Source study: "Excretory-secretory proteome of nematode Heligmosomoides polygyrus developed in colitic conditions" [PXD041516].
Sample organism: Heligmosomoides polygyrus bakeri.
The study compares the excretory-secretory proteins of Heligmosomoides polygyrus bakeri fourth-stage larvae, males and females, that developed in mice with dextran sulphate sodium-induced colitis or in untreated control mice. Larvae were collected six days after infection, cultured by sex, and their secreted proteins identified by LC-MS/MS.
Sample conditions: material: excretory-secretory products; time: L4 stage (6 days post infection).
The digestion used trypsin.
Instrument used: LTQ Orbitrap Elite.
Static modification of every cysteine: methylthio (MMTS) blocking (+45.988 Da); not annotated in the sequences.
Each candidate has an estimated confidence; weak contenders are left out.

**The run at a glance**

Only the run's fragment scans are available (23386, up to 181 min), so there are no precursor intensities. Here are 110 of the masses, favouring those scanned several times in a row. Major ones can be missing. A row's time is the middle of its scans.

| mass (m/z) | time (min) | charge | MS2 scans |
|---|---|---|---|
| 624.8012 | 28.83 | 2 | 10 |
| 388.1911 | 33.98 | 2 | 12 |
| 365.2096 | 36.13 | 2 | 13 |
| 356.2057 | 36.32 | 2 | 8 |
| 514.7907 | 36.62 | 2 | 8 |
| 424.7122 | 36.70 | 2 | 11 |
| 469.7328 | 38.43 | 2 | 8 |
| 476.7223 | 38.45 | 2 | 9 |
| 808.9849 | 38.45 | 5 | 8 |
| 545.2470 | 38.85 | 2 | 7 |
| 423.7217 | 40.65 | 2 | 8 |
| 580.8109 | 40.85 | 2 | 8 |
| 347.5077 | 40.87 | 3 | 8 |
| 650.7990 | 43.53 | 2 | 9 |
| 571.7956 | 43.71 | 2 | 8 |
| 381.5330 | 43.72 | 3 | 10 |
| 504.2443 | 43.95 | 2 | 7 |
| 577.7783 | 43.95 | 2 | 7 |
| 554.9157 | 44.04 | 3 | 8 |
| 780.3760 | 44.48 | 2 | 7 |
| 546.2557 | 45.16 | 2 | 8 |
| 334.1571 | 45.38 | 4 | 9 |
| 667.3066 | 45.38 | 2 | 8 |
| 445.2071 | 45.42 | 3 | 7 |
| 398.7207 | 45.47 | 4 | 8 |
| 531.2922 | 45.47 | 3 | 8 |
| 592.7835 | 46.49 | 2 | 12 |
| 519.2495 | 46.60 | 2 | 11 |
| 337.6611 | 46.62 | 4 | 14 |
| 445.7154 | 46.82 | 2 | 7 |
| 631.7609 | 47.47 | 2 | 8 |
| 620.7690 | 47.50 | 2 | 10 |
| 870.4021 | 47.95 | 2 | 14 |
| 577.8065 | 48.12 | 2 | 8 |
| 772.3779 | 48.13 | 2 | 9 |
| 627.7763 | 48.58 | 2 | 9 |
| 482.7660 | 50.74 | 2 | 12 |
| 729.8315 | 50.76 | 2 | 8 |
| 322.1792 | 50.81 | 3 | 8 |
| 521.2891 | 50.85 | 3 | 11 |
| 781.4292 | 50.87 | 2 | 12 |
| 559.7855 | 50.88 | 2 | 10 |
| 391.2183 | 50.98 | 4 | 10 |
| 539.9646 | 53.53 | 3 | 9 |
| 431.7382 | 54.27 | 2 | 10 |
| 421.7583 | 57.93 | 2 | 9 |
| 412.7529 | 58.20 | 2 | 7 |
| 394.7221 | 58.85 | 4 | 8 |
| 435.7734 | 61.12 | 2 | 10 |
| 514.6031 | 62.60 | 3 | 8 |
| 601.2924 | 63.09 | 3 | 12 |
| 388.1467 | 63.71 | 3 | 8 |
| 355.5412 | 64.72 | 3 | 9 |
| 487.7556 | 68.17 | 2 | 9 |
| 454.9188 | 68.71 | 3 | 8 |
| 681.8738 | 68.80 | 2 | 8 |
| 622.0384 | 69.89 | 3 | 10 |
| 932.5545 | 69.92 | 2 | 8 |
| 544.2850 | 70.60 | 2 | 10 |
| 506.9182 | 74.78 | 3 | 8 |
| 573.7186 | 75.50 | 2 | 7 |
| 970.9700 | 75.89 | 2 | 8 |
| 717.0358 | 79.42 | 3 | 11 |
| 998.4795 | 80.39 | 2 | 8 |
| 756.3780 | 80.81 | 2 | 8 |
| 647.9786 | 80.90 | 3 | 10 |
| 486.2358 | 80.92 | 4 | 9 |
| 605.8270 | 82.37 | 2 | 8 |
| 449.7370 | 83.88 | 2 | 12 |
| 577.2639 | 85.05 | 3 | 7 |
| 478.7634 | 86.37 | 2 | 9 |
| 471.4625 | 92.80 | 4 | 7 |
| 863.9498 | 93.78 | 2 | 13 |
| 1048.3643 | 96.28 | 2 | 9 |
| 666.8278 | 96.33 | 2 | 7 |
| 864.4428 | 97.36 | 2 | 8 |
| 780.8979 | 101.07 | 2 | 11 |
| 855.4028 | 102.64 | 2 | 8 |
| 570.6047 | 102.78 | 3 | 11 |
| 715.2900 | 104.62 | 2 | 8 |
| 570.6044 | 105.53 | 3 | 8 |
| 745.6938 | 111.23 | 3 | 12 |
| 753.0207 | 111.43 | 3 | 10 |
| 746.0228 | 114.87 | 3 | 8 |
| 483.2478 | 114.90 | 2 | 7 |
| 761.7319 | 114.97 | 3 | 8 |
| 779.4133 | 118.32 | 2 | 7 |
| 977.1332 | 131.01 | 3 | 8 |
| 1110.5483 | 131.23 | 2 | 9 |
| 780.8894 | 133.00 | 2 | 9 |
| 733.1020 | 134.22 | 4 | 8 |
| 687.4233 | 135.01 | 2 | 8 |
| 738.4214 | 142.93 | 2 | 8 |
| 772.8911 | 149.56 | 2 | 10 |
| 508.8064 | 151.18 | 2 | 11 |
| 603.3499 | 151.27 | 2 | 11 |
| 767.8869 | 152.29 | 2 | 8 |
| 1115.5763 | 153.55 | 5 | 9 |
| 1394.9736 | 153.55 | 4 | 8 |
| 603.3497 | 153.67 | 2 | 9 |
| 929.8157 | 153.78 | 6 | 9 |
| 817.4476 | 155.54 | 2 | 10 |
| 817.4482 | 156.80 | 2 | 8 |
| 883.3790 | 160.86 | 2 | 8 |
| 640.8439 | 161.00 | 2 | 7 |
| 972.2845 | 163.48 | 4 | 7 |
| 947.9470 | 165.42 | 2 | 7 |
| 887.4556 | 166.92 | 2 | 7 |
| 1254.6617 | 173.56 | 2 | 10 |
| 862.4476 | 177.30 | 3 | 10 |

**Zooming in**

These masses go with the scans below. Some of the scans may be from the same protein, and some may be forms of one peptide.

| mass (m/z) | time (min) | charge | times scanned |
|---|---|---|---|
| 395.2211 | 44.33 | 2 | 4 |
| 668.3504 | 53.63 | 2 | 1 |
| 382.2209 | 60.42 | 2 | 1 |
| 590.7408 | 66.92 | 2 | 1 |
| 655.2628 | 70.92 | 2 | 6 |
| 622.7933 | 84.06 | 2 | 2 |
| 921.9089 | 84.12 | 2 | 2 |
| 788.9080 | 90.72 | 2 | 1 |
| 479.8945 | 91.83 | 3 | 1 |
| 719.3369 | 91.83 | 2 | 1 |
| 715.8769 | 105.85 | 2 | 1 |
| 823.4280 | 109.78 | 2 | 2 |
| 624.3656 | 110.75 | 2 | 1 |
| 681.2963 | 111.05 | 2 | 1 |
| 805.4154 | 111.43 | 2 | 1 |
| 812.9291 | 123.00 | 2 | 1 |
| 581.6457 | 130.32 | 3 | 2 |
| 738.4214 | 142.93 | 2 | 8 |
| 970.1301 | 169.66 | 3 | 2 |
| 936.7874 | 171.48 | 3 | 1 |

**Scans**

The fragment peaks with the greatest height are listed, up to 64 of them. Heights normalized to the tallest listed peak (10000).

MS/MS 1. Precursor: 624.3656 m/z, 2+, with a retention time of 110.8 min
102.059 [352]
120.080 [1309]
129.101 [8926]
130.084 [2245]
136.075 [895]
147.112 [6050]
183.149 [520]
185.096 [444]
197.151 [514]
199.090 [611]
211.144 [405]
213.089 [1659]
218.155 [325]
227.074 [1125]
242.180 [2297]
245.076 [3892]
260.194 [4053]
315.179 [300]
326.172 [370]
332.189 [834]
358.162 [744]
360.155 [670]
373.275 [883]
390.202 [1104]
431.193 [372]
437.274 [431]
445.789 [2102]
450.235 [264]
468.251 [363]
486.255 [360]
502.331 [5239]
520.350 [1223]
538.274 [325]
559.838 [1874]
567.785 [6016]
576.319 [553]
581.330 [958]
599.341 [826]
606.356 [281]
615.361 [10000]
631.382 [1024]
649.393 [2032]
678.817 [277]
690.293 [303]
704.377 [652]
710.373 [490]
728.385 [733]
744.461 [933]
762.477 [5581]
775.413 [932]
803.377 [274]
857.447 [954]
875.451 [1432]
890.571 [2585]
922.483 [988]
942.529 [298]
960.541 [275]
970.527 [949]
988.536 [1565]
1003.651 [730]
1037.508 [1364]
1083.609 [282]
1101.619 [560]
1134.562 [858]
Peaks accounted for: 120.080 F immonium, 129.101 y1-18, 130.084 y1-17, 147.112 y1, 245.076 b2, 260.194 y2, 358.162 b3, 373.275 y3, 390.202 int LEF, 437.274 y7-17^2, 445.789 y7^2, 468.251 b4-18, 486.255 b4, 502.331 y8^2, 520.350 y4, 559.838 y9^2, 581.330 b5-18, 599.341 b5, 615.361 parent-18^2, 631.382 y5-18, 649.393 y5, 710.373 b6-18, 728.385 b6, 744.461 y6-18, 762.477 y6, 857.447 b7-18, 875.451 b7, 890.571 y7, 960.541 a8, 970.527 b8-18, 988.536 b8, 1003.651 y8, 1083.609 b9-18, 1101.619 b9
Ranking:
#1 EDLKLEFLLK - 0.99
Source protein: Salivary lipocalin (HPBE_LOCUS10162, A0A183FQW0)

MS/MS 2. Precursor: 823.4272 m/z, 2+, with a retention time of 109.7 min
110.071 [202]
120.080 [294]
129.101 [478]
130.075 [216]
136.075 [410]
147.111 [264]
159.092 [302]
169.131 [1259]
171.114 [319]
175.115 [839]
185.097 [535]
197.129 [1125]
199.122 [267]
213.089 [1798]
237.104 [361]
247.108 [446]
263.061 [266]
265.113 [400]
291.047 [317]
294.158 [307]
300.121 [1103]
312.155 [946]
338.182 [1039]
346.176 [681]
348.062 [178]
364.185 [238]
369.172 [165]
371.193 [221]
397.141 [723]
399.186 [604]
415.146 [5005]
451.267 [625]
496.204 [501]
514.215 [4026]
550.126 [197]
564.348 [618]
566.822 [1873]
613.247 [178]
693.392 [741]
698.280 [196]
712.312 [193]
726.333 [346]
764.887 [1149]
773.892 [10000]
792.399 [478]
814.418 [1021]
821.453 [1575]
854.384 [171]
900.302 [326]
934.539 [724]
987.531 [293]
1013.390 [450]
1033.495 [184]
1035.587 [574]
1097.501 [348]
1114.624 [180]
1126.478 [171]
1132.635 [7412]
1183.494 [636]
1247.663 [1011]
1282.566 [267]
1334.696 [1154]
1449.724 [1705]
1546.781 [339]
Peaks accounted for: 136.075 Y immonium, 169.131 a2, 197.129 b2, 213.089 int PD, 300.121 int PDS, 312.155 b3, 338.182 y2, 371.193 a4, 399.186 b4, 415.146 int PDSD, 451.267 y3, 496.204 b5-18, 514.215 b5, 564.348 y4, 566.822 y9^2, 613.247 int PDSDPT, 693.392 y5, 712.312 b7, 764.887 y13-18^2, 773.892 y13^2, 814.418 parent-18^2, 821.453 y6, 934.539 y7, 1035.587 y8, 1114.624 y9-18, 1132.635 y9, 1247.663 y10, 1334.696 y11, 1449.724 y12, 1546.781 y13
Ranking:
#1 VPDSDPTLQELIYR - 0.99
Source protein: Cystatin domain-containing protein (HPBE_LOCUS20462, A0A183GDW0)

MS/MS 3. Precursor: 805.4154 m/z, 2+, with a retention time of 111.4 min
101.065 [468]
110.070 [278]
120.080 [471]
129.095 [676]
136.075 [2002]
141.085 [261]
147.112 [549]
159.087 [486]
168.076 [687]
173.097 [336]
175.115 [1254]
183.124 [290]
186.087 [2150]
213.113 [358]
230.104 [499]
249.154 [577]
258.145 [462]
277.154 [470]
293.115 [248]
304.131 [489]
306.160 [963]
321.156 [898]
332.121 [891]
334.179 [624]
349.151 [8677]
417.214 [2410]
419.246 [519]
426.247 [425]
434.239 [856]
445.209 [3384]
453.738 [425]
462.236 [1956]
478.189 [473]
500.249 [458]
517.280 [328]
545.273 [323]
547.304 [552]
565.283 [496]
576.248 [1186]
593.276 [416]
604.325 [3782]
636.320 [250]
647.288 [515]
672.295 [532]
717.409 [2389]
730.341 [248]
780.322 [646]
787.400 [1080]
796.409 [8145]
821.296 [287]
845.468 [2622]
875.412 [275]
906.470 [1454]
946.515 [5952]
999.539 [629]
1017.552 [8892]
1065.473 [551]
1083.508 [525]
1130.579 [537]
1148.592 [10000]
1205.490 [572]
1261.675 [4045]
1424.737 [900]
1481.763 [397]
Peaks accounted for: 136.075 Y immonium, 168.076 b2-18, 186.087 b2, 277.154 int YI, 304.131 int MAT, 306.160 y2, 321.156 a3, 332.121 b3-17, 334.179 int GYI, 349.151 b3, 417.214 int IMAT, 419.246 y3, 434.239 a4, 445.209 b4-17, 462.236 b4, 547.304 y4, 565.283 a5, 576.248 b5-17, 593.276 b5, 604.325 y5, 647.288 b6-17, 717.409 y6, 796.409 parent-18^2, 845.468 y7, 875.412 b8-18, 946.515 y8, 999.539 y9-18, 1017.552 y9, 1130.579 y10-18, 1148.592 y10, 1261.675 y11, 1424.737 y12, 1481.763 y13
Ranking:
#1 QGYIMATQIGQIMR - 0.99
Source protein: Troponin C (HPBE_LOCUS10945, A0A183FSK9)

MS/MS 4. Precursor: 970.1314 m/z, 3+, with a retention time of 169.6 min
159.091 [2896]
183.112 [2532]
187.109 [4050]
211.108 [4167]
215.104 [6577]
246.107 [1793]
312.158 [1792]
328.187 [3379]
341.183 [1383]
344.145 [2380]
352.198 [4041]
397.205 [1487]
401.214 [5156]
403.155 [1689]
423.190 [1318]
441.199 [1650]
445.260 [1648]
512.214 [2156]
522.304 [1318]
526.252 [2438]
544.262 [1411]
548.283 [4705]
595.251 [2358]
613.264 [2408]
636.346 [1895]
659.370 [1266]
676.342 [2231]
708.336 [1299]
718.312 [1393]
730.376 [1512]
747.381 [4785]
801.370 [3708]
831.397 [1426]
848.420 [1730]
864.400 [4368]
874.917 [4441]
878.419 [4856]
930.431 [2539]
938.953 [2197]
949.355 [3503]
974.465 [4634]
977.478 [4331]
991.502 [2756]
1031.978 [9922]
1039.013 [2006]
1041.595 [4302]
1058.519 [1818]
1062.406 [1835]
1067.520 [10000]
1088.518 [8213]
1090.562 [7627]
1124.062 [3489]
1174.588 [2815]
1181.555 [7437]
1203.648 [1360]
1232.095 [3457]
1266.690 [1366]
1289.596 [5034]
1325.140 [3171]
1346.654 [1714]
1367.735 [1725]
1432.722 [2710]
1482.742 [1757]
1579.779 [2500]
Peaks accounted for: 159.091 W immonium, 187.109 a2, 215.104 b2, 328.187 b3, 397.205 b4-18, 526.252 b5-18, 544.262 b5, 874.917 y16^2, 930.431 y17-17^2, 938.953 y17^2, 974.465 y18^2, 1031.978 y19^2, 1088.518 y20^2, 1181.555 y21^2, 1289.596 y23^2
Ranking:
#1 DVLSEWLDAQFGGEVNDHSVFDNLAK at M+3 - 0.90
Source protein: Cysteine--tRNA ligase, cytoplasmic (HPBE_LOCUS8708, A0A3P8BY08)

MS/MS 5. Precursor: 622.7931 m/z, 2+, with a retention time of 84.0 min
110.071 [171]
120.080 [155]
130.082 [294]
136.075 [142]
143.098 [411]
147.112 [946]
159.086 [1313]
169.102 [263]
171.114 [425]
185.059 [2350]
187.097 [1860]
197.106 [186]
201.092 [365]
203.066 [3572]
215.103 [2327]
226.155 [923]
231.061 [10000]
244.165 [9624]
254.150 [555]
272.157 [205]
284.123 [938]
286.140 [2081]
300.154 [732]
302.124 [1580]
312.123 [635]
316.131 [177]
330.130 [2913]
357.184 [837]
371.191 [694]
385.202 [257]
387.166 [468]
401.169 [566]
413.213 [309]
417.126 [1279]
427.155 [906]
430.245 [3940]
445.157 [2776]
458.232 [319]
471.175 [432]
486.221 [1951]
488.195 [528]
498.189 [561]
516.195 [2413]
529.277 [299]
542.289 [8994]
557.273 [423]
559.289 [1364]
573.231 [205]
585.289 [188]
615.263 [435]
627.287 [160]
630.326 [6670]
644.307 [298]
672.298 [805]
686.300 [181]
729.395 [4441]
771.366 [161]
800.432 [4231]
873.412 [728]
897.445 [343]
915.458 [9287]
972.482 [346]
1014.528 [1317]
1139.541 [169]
Peaks accounted for: 147.112 y1, 171.114 int AV, 203.066 a2, 215.103 int DV, 226.155 y2-18, 231.061 b2, 244.165 y2, 286.140 int VDA, 300.154 int VAE, 312.123 b3-18, 316.131 int EW, 330.130 b3, 371.191 int AVAE, 387.166 int AEW, 401.169 int DVDA, 430.245 y3, 445.157 b4, 458.232 y8^2, 498.189 b5-18, 516.195 b5, 559.289 y4, 615.263 b6, 630.326 y5, 686.300 b7, 729.395 y6, 800.432 y7, 897.445 y8-18, 915.458 y8, 1014.528 y9
Ranking:
#1 DDVDAVAEWPK - 0.99
Source protein: Salivary lipocalin (HPBE_LOCUS10162, A0A183FQW0)

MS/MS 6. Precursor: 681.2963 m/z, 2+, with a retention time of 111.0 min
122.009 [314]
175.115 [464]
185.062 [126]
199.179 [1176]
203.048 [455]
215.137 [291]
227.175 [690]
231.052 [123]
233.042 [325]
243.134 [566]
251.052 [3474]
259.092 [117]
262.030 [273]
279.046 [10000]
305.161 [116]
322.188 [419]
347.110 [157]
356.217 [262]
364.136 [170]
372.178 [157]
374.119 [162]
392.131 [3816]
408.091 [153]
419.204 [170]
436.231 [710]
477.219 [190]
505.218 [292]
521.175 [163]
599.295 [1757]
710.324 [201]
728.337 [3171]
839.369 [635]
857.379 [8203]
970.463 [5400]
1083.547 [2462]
Peaks accounted for: 122.009 a1, 199.179 int LL-28, 227.175 int LL, 243.134 int EL, 251.052 a2, 259.092 int EE, 279.046 b2, 305.161 y2-17, 322.188 y2, 356.217 int ELL, 364.136 a3, 372.178 int LEE, 374.119 b3-18, 392.131 b3, 419.204 y3-17, 436.231 y3, 477.219 y7-17^2, 505.218 b4, 599.295 y4, 710.324 y5-18, 728.337 y5, 839.369 y6-18, 857.379 y6, 970.463 y7, 1083.547 y8
Ranking:
#1 CELLEEYNFR - 0.99
Source protein: Salivary lipocalin (HPBE_LOCUS10162, A0A183FQW0)

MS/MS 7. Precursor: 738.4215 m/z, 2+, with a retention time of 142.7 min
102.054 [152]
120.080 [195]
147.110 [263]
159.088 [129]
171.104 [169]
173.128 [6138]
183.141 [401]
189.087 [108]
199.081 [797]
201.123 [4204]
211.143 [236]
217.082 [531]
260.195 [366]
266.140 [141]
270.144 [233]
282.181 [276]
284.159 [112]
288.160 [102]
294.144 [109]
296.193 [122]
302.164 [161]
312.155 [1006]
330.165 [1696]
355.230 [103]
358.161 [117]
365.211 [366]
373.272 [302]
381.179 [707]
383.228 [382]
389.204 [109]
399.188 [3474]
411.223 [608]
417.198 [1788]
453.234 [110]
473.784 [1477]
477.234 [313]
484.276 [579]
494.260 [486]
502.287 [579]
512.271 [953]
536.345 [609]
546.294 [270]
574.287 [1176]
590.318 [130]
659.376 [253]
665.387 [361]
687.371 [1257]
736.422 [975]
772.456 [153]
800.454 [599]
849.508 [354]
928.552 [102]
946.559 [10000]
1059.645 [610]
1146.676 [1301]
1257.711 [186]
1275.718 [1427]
Peaks accounted for: -
Ranking: no reliable match

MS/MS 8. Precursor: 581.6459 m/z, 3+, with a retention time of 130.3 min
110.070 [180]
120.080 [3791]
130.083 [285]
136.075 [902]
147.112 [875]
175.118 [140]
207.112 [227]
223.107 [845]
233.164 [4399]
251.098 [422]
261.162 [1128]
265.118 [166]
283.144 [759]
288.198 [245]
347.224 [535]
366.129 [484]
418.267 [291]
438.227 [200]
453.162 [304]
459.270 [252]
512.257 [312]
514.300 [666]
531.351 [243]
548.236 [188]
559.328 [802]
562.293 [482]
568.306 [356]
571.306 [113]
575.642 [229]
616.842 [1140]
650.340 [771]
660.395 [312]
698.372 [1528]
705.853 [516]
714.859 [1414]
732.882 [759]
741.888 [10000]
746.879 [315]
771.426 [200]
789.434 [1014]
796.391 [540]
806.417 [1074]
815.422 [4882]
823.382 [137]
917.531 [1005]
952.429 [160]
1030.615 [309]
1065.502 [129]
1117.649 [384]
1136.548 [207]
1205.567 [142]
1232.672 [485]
Peaks accounted for: 120.080 F immonium, 136.075 Y immonium, 147.112 y1, 233.164 a2, 261.162 b2, 366.129 int SYD, 418.267 y4, 453.162 int SYDS, 459.270 y8^2, 531.351 y5, 559.328 y10^2, 575.642 parent-18^3, 616.842 y11^2, 660.395 y6, 698.372 y12^2, 732.882 y13-18^2, 741.888 y13^2, 771.426 y7-18, 789.434 y7, 806.417 y14-18^2, 815.422 y14^2, 917.531 y8, 1030.615 y9, 1117.649 y10, 1232.672 y11
Ranking:
#1 LFSYDSLKEELASLK - 0.99
Source protein: a variant or close relative of Salivary lipocalin (HPBE_LOCUS10162, A0A183FQW0)

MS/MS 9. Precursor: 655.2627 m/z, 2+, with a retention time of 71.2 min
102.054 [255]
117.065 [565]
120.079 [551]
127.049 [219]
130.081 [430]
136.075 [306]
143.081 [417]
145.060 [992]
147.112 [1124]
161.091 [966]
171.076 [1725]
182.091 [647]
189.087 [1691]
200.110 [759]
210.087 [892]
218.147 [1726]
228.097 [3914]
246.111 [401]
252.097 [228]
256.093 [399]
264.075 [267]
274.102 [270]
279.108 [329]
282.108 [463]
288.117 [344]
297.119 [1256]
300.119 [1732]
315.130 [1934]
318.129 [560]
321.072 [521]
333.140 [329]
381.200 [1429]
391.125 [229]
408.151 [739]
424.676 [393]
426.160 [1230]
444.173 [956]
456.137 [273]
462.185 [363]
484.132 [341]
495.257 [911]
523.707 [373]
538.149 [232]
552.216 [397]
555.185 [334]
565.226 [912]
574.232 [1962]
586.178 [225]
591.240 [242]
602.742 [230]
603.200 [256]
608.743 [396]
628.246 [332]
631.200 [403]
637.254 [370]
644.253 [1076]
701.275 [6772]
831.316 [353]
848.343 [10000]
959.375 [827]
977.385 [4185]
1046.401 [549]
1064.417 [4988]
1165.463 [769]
Peaks accounted for: 102.054 E immonium, 117.065 a2, 120.079 F immonium, 127.049 b2-18, 136.075 Y immonium, 145.060 b2, 147.112 y1, 161.091 int ST-28, 171.076 int ST-18, 189.087 int ST, 218.147 y2, 228.097 b3-18, 246.111 b3, 300.119 int TSE-18, 315.130 b4-18, 318.129 int TSE, 333.140 b4, 424.676 y7^2, 444.173 b5-18, 462.185 b5, 484.132 int GCNY, 495.257 y4, 523.707 y9-18^2, 574.232 y10-18^2, 591.240 b6-18, 644.253 y5, 701.275 y6, 831.316 y7-17, 848.343 y7, 959.375 y8-18, 977.385 y8, 1046.401 y9-18, 1064.417 y9, 1165.463 y10
Ranking:
#1 GSTSEFGCNYAK - 0.99
Source protein: Salivary lipocalin (HPBE_LOCUS10162, A0A183FQW0)

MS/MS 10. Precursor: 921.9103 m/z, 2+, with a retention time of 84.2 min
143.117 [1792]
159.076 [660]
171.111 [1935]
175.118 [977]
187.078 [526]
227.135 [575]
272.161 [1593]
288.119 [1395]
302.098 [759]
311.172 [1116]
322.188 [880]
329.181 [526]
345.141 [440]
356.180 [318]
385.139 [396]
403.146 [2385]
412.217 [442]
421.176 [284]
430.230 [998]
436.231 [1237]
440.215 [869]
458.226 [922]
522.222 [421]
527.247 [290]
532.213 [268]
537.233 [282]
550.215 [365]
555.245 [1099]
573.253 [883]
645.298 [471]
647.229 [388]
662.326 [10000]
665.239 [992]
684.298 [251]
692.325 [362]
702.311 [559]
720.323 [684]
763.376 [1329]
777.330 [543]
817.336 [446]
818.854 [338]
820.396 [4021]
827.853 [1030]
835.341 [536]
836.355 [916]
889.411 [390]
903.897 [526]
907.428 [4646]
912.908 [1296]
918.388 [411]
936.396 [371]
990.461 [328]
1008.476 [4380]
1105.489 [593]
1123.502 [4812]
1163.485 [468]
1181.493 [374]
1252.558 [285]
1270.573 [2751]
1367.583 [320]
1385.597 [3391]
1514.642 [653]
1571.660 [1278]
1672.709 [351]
Peaks accounted for: 143.117 a2, 159.076 int TG, 171.111 b2, 175.118 y1, 272.161 b3, 288.119 int TGE, 302.098 int GED, 311.172 b4-18, 322.188 y2, 329.181 b4, 403.146 int TGED, 430.230 a5, 436.231 y3, 440.215 b5-18, 458.226 b5, 555.245 b6-18, 573.253 b6, 645.298 y5-17, 662.326 y5, 684.298 y12-18^2, 692.325 a7, 702.311 b7-18, 720.323 b7, 763.376 y6, 777.330 y14-18^2, 817.336 b8-18, 820.396 y7, 827.853 y15-18^2, 835.341 b8, 889.411 y8-18, 907.428 y8, 912.908 parent-18^2, 918.388 b9-18, 936.396 b9, 990.461 y9-18, 1008.476 y9, 1105.489 y10-18, 1123.502 y10, 1163.485 b12-18, 1181.493 b12, 1252.558 y11-18, 1270.573 y11, 1367.583 y12-18, 1385.597 y12, 1514.642 y13, 1571.660 y14, 1672.709 y15
Ranking:
#1 GLTGEDFDTSGTPENFR - 0.99
Source protein: Calponin-homology (CH) domain-containing protein (HPBE_LOCUS354, A0A183F2J2)

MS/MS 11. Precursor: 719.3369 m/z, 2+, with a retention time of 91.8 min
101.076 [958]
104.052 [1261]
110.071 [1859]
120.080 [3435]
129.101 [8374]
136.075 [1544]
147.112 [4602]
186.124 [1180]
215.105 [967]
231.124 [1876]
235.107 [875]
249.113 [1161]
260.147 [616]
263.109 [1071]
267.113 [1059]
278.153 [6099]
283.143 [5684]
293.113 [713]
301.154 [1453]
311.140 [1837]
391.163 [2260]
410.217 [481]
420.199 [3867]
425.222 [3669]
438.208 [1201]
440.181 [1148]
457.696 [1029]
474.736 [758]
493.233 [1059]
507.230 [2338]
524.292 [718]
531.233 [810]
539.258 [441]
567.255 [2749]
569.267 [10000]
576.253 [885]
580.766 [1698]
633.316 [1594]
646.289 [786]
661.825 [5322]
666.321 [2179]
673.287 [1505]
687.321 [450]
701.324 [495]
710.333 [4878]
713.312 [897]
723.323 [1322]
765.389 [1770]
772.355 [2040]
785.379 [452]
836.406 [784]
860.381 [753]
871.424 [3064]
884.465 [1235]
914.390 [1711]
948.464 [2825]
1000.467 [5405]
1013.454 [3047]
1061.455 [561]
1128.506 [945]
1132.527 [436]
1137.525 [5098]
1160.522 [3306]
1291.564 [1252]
Peaks accounted for: 104.052 M immonium, 110.071 H immonium, 120.080 F immonium, 129.101 y1-18, 147.112 y1, 186.124 int GK, 278.153 y2, 283.143 b3-18, 301.154 b3, 410.217 a4, 420.199 b4-18, 425.222 y3, 438.208 b4, 457.696 b8^2, 507.230 b9^2, 524.292 y4, 539.258 a5, 567.255 b5, 569.267 y9^2, 580.766 b10^2, 633.316 y10^2, 646.289 b11^2, 661.825 y11^2, 666.321 b6, 673.287 y5, 710.333 parent-18^2, 765.389 b7, 772.355 y6, 871.424 y7, 914.390 b8, 1000.467 y8, 1013.454 b9, 1132.527 a10, 1137.525 y9, 1160.522 b10, 1291.564 b11
Ranking:
#1 DGKHEVVCVFMK - 0.99
Source protein: Salivary lipocalin (HPBE_LOCUS10162, A0A183FQW0)

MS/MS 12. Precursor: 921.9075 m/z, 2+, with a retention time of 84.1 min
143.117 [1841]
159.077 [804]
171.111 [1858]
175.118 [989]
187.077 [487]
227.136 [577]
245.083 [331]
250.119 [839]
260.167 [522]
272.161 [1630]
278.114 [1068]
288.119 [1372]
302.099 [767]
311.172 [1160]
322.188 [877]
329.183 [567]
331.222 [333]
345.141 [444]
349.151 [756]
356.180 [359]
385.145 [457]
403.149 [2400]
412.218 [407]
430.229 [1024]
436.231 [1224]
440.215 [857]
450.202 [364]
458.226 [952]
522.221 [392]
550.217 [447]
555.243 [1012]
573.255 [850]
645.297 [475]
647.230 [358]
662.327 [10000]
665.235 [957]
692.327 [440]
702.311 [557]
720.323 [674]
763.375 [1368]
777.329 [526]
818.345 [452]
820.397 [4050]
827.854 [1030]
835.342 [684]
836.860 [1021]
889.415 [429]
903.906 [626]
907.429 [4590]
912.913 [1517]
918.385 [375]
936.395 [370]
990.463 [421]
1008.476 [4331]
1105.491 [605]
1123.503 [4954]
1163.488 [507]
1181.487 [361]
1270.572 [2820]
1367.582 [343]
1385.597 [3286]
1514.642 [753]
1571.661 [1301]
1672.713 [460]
The same precursor as scan 10 and at about the same time. The peaks in common include that scan's y8, y9, y10, y11, y12, y13, y14 and y15.
Peaks accounted for: 143.117 a2, 159.077 int TG, 171.111 b2, 175.118 y1, 272.161 b3, 288.119 int TGE, 302.099 int GED, 311.172 b4-18, 322.188 y2, 329.183 b4, 403.149 int TGED, 430.229 a5, 436.231 y3, 440.215 b5-18, 458.226 b5, 555.243 b6-18, 573.255 b6, 645.297 y5-17, 662.327 y5, 692.327 a7, 702.311 b7-18, 720.323 b7, 763.375 y6, 777.329 y14-18^2, 820.397 y7, 827.854 y15-18^2, 835.342 b8, 836.860 y15^2, 889.415 y8-18, 907.429 y8, 912.913 parent-18^2, 918.385 b9-18, 936.395 b9, 990.463 y9-18, 1008.476 y9, 1105.491 y10-18, 1123.503 y10, 1163.488 b12-18, 1181.487 b12, 1270.572 y11, 1367.582 y12-18, 1385.597 y12, 1514.642 y13, 1571.661 y14, 1672.713 y15
Ranking:
#1 GLTGEDFDTSGTPENFR - 0.99
Source protein: Calponin-homology (CH) domain-containing protein (HPBE_LOCUS354, A0A183F2J2)

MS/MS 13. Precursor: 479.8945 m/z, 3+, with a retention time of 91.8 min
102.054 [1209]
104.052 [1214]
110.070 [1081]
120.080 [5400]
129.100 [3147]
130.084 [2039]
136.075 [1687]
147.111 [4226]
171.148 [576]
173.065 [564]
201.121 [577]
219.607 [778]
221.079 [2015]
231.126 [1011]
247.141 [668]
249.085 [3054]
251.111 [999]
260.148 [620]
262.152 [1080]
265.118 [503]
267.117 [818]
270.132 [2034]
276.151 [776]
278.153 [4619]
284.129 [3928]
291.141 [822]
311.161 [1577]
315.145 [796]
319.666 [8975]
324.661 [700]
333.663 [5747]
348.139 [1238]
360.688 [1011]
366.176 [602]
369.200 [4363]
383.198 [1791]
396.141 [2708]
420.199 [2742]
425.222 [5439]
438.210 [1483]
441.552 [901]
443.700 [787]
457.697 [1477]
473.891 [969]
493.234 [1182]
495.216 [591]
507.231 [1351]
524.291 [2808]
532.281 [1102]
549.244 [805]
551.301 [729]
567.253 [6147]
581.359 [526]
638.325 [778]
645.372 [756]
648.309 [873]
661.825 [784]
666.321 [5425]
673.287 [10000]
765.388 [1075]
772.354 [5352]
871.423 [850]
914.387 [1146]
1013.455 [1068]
Same neutral mass as scan 11, in a different charge state and at about the same time. Shared peaks include scan 11's y1, y2, y3, y4, y5, y6, y7 and y11^2.
Peaks accounted for: 102.054 E immonium, 104.052 M immonium, 110.070 H immonium, 120.080 F immonium, 130.084 y1-17, 147.111 y1, 219.607 b4^2, 278.153 y2, 284.129 b5^2, 324.661 b6-18^2, 333.663 b6^2, 348.139 int VVC, 366.176 int HEV, 383.198 b7^2, 396.141 int CVF, 420.199 b4-18, 425.222 y3, 438.210 b4, 441.552 y11^3, 457.697 b8^2, 473.891 parent-18^3, 507.231 b9^2, 524.291 y4, 549.244 b5-18, 567.253 b5, 638.325 a6, 648.309 b6-18, 661.825 y11^2, 666.321 b6, 673.287 y5, 765.388 b7, 772.354 y6, 871.423 y7, 914.387 b8, 1013.455 b9
Ranking:
#1 DGKHEVVCVFMK - 0.99
Source protein: Salivary lipocalin (HPBE_LOCUS10162, A0A183FQW0)

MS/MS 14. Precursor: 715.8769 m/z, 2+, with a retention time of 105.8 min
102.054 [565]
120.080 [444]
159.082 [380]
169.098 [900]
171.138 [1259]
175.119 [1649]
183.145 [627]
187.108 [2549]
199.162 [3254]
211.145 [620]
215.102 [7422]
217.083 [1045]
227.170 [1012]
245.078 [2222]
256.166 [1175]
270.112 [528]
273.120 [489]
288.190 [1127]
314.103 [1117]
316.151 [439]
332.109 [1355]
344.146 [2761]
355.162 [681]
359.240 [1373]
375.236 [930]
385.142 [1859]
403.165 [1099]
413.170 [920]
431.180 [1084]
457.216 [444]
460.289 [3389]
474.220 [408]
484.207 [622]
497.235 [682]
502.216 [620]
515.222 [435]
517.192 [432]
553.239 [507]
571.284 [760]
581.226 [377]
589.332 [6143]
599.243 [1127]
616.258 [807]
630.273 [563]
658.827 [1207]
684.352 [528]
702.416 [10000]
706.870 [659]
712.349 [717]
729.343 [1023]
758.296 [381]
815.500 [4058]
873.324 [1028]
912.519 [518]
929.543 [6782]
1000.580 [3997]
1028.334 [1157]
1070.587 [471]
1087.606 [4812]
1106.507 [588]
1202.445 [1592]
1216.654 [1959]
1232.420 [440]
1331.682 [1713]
Peaks accounted for: 102.054 E immonium, 175.119 y1, 187.108 a2, 215.102 b2, 217.083 int ES, 245.078 int DE, 273.120 int SAN, 316.151 a3, 332.109 int DES, 344.146 b3, 359.240 y3, 413.170 b4-18, 431.180 b4, 460.289 y4, 474.220 a5, 484.207 b5-18, 502.216 b5, 589.332 y5, 616.258 b6, 702.416 y6, 706.870 parent-18^2, 729.343 b7, 815.500 y7, 912.519 y8-17, 929.543 y8, 1000.580 y9, 1070.587 y10-17, 1087.606 y10, 1216.654 y11, 1331.682 y12
Ranking:
#1 VDESANLLETALR - 0.99
Source protein: Cysteine--tRNA ligase, cytoplasmic (HPBE_LOCUS8708, A0A3P8BY08)

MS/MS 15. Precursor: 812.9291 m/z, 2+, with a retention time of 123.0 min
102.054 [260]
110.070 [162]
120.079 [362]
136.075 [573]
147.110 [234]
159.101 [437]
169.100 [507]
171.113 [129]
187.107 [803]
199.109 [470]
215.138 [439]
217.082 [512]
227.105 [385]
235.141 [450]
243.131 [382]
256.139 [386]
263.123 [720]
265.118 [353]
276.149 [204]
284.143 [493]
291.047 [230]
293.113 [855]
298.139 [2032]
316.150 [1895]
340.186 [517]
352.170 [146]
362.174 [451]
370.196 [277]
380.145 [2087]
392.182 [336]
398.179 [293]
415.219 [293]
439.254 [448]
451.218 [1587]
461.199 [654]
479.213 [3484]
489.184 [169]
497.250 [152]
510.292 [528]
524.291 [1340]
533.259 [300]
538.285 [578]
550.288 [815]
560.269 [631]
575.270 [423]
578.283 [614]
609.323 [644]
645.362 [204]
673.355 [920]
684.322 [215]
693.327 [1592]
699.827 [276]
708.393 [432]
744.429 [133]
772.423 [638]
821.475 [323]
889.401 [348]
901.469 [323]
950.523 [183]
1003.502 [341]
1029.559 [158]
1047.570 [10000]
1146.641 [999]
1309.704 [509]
Peaks accounted for: 102.054 E immonium, 136.075 Y immonium, 147.110 y1, 169.100 b2-18, 171.113 int VA, 187.107 b2, 217.082 int SE, 265.118 int EY-28, 293.113 int EY, 298.139 b3-18, 316.150 b3, 340.186 int PEI, 380.145 int SEY, 392.182 int EYV, 439.254 int VPEI, 451.218 a4, 461.199 b4-18, 479.213 b4, 510.292 int PEIVA, 524.291 y9^2, 538.285 y4, 550.288 a5, 560.269 b5-18, 578.283 b5, 609.323 y5, 673.355 int PEIVAY, 708.393 y6, 821.475 y7, 950.523 y8, 1029.559 y9-18, 1047.570 y9, 1146.641 y10, 1309.704 y11
Ranking:
#1 VSEYVPEIVAYVEK - 0.99
Source protein: Cysteine--tRNA ligase, cytoplasmic (HPBE_LOCUS8708, A0A3P8BY08)

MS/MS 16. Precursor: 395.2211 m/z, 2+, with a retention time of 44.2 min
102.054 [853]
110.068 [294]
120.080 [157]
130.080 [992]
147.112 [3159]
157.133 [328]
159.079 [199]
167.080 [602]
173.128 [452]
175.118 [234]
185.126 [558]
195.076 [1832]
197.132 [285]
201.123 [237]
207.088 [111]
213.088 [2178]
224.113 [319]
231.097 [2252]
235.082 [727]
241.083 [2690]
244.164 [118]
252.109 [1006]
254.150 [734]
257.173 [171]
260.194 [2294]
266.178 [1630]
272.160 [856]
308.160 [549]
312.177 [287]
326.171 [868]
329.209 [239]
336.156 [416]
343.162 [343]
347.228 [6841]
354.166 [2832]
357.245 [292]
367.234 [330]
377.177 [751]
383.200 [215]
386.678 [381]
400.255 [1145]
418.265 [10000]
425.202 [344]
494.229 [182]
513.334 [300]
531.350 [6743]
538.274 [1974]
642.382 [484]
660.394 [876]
Relative to scan 8, the neutral mass is about 953.49 Da lighter. Shared peaks include that scan's y1, y4, y5 and y6.
Peaks accounted for: 102.054 a1, 147.112 y1, 201.123 y4-17^2, 231.097 a2, 241.083 b2-18, 254.150 int LAS-18, 257.173 y5-18^2, 260.194 y2, 266.178 y5^2, 272.160 int LAS, 347.228 y3, 354.166 b3-18, 400.255 y4-18, 418.265 y4, 425.202 b4-18, 513.334 y5-18, 531.350 y5, 642.382 y6-18, 660.394 y6
Ranking:
#1 EELASLK - 0.80
#2 EELASIK - 0.20
Source protein: Salivary lipocalin (HPBE_LOCUS10162, A0A183FQW0)

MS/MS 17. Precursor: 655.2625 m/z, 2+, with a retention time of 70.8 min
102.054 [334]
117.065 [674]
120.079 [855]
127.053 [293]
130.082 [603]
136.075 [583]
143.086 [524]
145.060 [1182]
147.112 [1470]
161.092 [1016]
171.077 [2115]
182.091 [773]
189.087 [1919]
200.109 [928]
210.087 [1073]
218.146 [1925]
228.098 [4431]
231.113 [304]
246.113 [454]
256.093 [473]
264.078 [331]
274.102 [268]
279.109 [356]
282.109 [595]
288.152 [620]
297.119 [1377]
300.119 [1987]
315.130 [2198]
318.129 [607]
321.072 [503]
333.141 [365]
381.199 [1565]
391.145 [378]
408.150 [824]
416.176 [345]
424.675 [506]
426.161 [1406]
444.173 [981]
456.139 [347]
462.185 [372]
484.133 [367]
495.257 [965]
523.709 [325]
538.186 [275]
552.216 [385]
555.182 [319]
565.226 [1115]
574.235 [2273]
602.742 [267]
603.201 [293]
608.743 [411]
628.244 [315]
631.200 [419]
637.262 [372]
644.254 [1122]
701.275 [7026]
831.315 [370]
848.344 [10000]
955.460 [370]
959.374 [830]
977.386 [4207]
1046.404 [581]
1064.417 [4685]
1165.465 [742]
Same precursor as scan 9 and at about the same time. The peaks in common include that scan's y4, y5, y6, y7, y7^2, y8, y9 and y10.
Peaks accounted for: 102.054 E immonium, 117.065 a2, 120.079 F immonium, 136.075 Y immonium, 145.060 b2, 147.112 y1, 161.092 int ST-28, 171.077 int ST-18, 189.087 int ST, 228.098 b3-18, 300.119 int TSE-18, 315.130 b4-18, 318.129 int TSE, 333.141 b4, 424.675 y7^2, 444.173 b5-18, 462.185 b5, 484.133 int GCNY, 495.257 y4, 523.709 y9-18^2, 574.235 y10-18^2, 644.254 y5, 701.275 y6, 831.315 y7-17, 848.344 y7, 959.374 y8-18, 977.386 y8, 1046.404 y9-18, 1064.417 y9, 1165.465 y10
Ranking:
#1 GSTSEFGCNYAK - 0.99
Source protein: Salivary lipocalin (HPBE_LOCUS10162, A0A183FQW0)

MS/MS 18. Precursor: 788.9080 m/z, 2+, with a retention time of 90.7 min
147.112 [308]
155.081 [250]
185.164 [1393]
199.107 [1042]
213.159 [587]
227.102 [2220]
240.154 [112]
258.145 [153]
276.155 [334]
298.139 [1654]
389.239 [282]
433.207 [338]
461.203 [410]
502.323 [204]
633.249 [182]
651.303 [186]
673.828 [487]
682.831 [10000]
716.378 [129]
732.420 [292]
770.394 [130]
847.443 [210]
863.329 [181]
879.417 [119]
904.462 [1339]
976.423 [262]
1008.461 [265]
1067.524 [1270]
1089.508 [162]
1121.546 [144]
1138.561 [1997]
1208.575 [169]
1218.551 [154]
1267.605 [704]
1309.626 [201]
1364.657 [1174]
Peaks accounted for: 147.112 y1, 185.164 a2, 199.107 int PE-28, 213.159 b2, 227.102 int PE, 258.145 y2-18, 276.155 y2, 298.139 int PEA, 389.239 y3, 461.203 int PEAY, 502.323 y4, 633.249 int PEAYGD, 673.828 y12-18^2, 682.831 y12^2, 732.420 y6, 847.443 y7, 904.462 y8, 1067.524 y9, 1138.561 y10, 1267.605 y11, 1364.657 y12
Ranking:
#1 LVPEAYGDTELLEK - 0.99
Source protein: Cysteine--tRNA ligase, cytoplasmic (HPBE_LOCUS8708, A0A3P8BY08)

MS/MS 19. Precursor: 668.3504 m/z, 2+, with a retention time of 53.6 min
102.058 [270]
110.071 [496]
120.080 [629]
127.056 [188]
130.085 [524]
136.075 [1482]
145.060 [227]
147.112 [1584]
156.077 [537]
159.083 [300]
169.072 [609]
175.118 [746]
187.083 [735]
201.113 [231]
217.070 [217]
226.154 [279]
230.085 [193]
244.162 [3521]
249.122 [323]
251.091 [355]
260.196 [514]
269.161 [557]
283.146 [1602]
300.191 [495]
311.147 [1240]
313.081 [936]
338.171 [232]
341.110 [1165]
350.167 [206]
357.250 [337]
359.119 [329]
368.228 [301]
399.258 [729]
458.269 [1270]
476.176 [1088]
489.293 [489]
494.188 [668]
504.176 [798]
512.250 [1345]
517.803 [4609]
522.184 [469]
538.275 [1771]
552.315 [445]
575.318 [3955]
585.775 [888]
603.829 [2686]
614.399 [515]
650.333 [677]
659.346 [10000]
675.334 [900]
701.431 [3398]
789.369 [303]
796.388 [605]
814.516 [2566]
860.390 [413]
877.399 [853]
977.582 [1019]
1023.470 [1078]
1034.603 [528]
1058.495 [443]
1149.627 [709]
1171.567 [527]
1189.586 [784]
Peaks accounted for: 130.085 y1-17, 136.075 Y immonium, 147.112 y1, 260.196 y2, 341.110 b4-18, 359.119 b4, 489.293 y8^2, 494.188 a5, 504.176 b5-18, 517.803 y9^2, 522.184 b5, 575.318 y10^2, 603.829 y11^2, 614.399 y5, 659.346 parent-18^2, 701.431 y6, 814.516 y7, 860.390 b8-18, 977.582 y8, 1034.603 y9, 1058.495 b10-18, 1149.627 y10, 1171.567 b11-18, 1189.586 b11
Ranking:
#1 EGN[Deamidated]GYISRPTLK - 0.99
Source protein: Troponin C (HPBE_LOCUS10945, A0A183FSK9)

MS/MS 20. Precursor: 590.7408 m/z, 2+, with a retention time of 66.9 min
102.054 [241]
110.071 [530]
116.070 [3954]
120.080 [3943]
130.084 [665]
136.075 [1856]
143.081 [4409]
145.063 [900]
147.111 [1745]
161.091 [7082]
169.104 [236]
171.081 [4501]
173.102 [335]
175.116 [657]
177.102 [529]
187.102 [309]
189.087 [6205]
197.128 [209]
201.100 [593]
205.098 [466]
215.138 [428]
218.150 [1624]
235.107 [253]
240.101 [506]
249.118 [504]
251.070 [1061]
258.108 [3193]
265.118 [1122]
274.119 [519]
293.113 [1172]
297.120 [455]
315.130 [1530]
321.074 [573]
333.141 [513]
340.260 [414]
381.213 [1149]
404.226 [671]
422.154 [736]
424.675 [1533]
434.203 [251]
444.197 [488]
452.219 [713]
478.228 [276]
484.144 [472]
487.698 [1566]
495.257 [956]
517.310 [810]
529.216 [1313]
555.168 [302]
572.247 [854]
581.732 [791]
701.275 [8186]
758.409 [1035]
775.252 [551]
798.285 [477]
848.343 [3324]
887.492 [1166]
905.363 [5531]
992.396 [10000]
Peaks accounted for: 120.080 F immonium, 136.075 Y immonium, 147.111 y1, 161.091 a2, 177.102 int GF-28, 189.087 b2, 205.098 int GF, 218.150 y2, 235.107 int YA, 258.108 b3-18, 315.130 b4-18, 333.141 b4, 381.213 y3, 424.675 y7^2, 478.228 y4-17, 487.698 y9-18^2, 495.257 y4, 581.732 parent-18^2, 701.275 y6, 848.343 y7, 905.363 y8, 992.396 y9
Ranking:
#1 STSGFGCNYAK - 0.99
Source protein: a variant or close relative of Salivary lipocalin (HPBE_LOCUS10162, A0A183FQW0)

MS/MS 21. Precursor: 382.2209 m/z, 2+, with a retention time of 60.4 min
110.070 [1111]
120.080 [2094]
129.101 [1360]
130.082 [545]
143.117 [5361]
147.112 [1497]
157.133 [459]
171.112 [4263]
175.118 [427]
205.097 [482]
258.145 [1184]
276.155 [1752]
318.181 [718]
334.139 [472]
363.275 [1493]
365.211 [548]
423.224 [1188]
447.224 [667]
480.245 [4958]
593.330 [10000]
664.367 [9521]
Peaks accounted for: 120.080 F immonium, 129.101 y1-18, 143.117 a2, 147.112 y1, 171.112 b2, 205.097 int GF, 258.145 y2-18, 276.155 y2, 318.181 int LGF, 334.139 int GFE, 423.224 y3, 447.224 int LGFE, 480.245 y4, 593.330 y5, 664.367 y6
Ranking:
#1 VALGFEK - 0.99
Source protein: glutathione transferase (HPBE_LOCUS16149, A0A183G3W8)

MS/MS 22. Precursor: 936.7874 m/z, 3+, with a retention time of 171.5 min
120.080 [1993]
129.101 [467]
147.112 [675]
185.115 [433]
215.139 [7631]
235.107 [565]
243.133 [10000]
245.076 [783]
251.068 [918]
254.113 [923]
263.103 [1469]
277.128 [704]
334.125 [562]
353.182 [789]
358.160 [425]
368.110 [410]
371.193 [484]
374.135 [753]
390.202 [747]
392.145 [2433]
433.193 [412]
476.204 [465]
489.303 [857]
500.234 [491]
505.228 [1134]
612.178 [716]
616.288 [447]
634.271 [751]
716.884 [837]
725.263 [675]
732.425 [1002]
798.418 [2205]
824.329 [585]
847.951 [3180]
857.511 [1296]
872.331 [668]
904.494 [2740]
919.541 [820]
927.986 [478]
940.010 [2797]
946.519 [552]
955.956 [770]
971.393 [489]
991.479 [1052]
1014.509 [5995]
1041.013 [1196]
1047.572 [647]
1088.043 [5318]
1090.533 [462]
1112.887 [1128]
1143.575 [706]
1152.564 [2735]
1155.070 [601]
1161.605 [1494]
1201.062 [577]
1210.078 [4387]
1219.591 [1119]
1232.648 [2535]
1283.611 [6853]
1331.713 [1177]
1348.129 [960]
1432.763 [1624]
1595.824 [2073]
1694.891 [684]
Peaks accounted for: 120.080 F immonium, 129.101 y1-18, 147.112 y1, 215.139 a2, 235.107 int FD-28, 243.133 b2, 245.076 int DE, 263.103 int FD, 334.125 int CAL, 368.110 int FCA, 374.135 int EFD-18, 390.202 b3, 392.145 int EFD, 433.193 int CALV, 489.303 y4, 505.228 b4, 634.271 b5, 716.884 y13^2, 732.425 y6, 798.418 y14^2, 847.951 y15^2, 904.494 y16^2, 940.010 y17^2, 946.519 y8, 1014.509 y18^2, 1047.572 y9, 1088.043 y19^2, 1152.564 y20^2, 1161.605 y10, 1201.062 y21-18^2, 1210.078 y21^2, 1232.648 y11, 1283.611 y22^2, 1331.713 y12, 1348.129 y23^2, 1432.763 y13, 1595.824 y14, 1694.891 y15
Ranking:
#1 LEFDEFCALVYTVANTVDKDTLQK - 0.99
Source protein: Troponin C (HPBE_LOCUS10945, A0A183FSK9)

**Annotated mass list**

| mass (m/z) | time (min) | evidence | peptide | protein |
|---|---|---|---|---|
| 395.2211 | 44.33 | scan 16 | EELASLK (I or L uncertain) | Salivary lipocalin (A0A183FQW0) |
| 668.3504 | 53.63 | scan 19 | EGN[Deamidated]GYISRPTLK | Troponin C (A0A183FSK9) |
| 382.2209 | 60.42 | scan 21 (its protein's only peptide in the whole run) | VALGFEK | glutathione transferase (A0A183G3W8) (rests on one peptide) |
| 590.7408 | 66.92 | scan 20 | STSGFGCNYAK | a variant or close relative of Salivary lipocalin (A0A183FQW0) |
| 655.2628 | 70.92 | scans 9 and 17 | GSTSEFGCNYAK | Salivary lipocalin (A0A183FQW0) |
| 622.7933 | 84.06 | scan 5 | DDVDAVAEWPK | Salivary lipocalin (A0A183FQW0) |
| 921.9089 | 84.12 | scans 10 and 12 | GLTGEDFDTSGTPENFR | Calponin-homology (CH) domain-containing protein (A0A183F2J2) |
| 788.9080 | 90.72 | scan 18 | LVPEAYGDTELLEK | Cysteine--tRNA ligase, cytoplasmic (A0A3P8BY08) |
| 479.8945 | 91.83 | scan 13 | DGKHEVVCVFMK | Salivary lipocalin (A0A183FQW0) |
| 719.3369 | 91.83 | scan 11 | DGKHEVVCVFMK | Salivary lipocalin (A0A183FQW0) |
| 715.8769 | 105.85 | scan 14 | VDESANLLETALR | Cysteine--tRNA ligase, cytoplasmic (A0A3P8BY08) |
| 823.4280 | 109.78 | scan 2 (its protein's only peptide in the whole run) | VPDSDPTLQELIYR | Cystatin domain-containing protein (A0A183GDW0) (rests on one peptide) |
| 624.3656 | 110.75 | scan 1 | EDLKLEFLLK | Salivary lipocalin (A0A183FQW0) |
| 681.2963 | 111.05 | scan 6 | CELLEEYNFR | Salivary lipocalin (A0A183FQW0) |
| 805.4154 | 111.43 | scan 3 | QGYIMATQIGQIMR | Troponin C (A0A183FSK9) |
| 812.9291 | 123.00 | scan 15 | VSEYVPEIVAYVEK | Cysteine--tRNA ligase, cytoplasmic (A0A3P8BY08) |
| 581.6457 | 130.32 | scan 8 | LFSYDSLKEELASLK | a variant or close relative of Salivary lipocalin (A0A183FQW0) |
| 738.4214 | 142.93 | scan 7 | unlabelled | - |
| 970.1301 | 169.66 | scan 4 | DVLSEWLDAQFGGEVNDHSVFDNLAK at M+3 | Cysteine--tRNA ligase, cytoplasmic (A0A3P8BY08) |
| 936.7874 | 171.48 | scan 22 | LEFDEFCALVYTVANTVDKDTLQK | Troponin C (A0A183FSK9) |

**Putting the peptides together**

- Scans 1, 5, 6, 8, 9, 11, 13, 16, 17 and 20: 8 peptides of Salivary lipocalin (HPBE_LOCUS10162, A0A183FQW0) or of its close relatives.
- Scans 3, 19 and 22: 3 peptides of Troponin C (HPBE_LOCUS10945, A0A183FSK9). These scans cover residues 32-45, 71-94 and 106-117 of its 161 residues.
- Scans 4, 14, 15 and 18: 4 peptides of Cysteine--tRNA ligase, cytoplasmic (HPBE_LOCUS8708, A0A3P8BY08). These scans cover residues 157-169, 189-214, 238-251 and 284-297 of its 695 residues.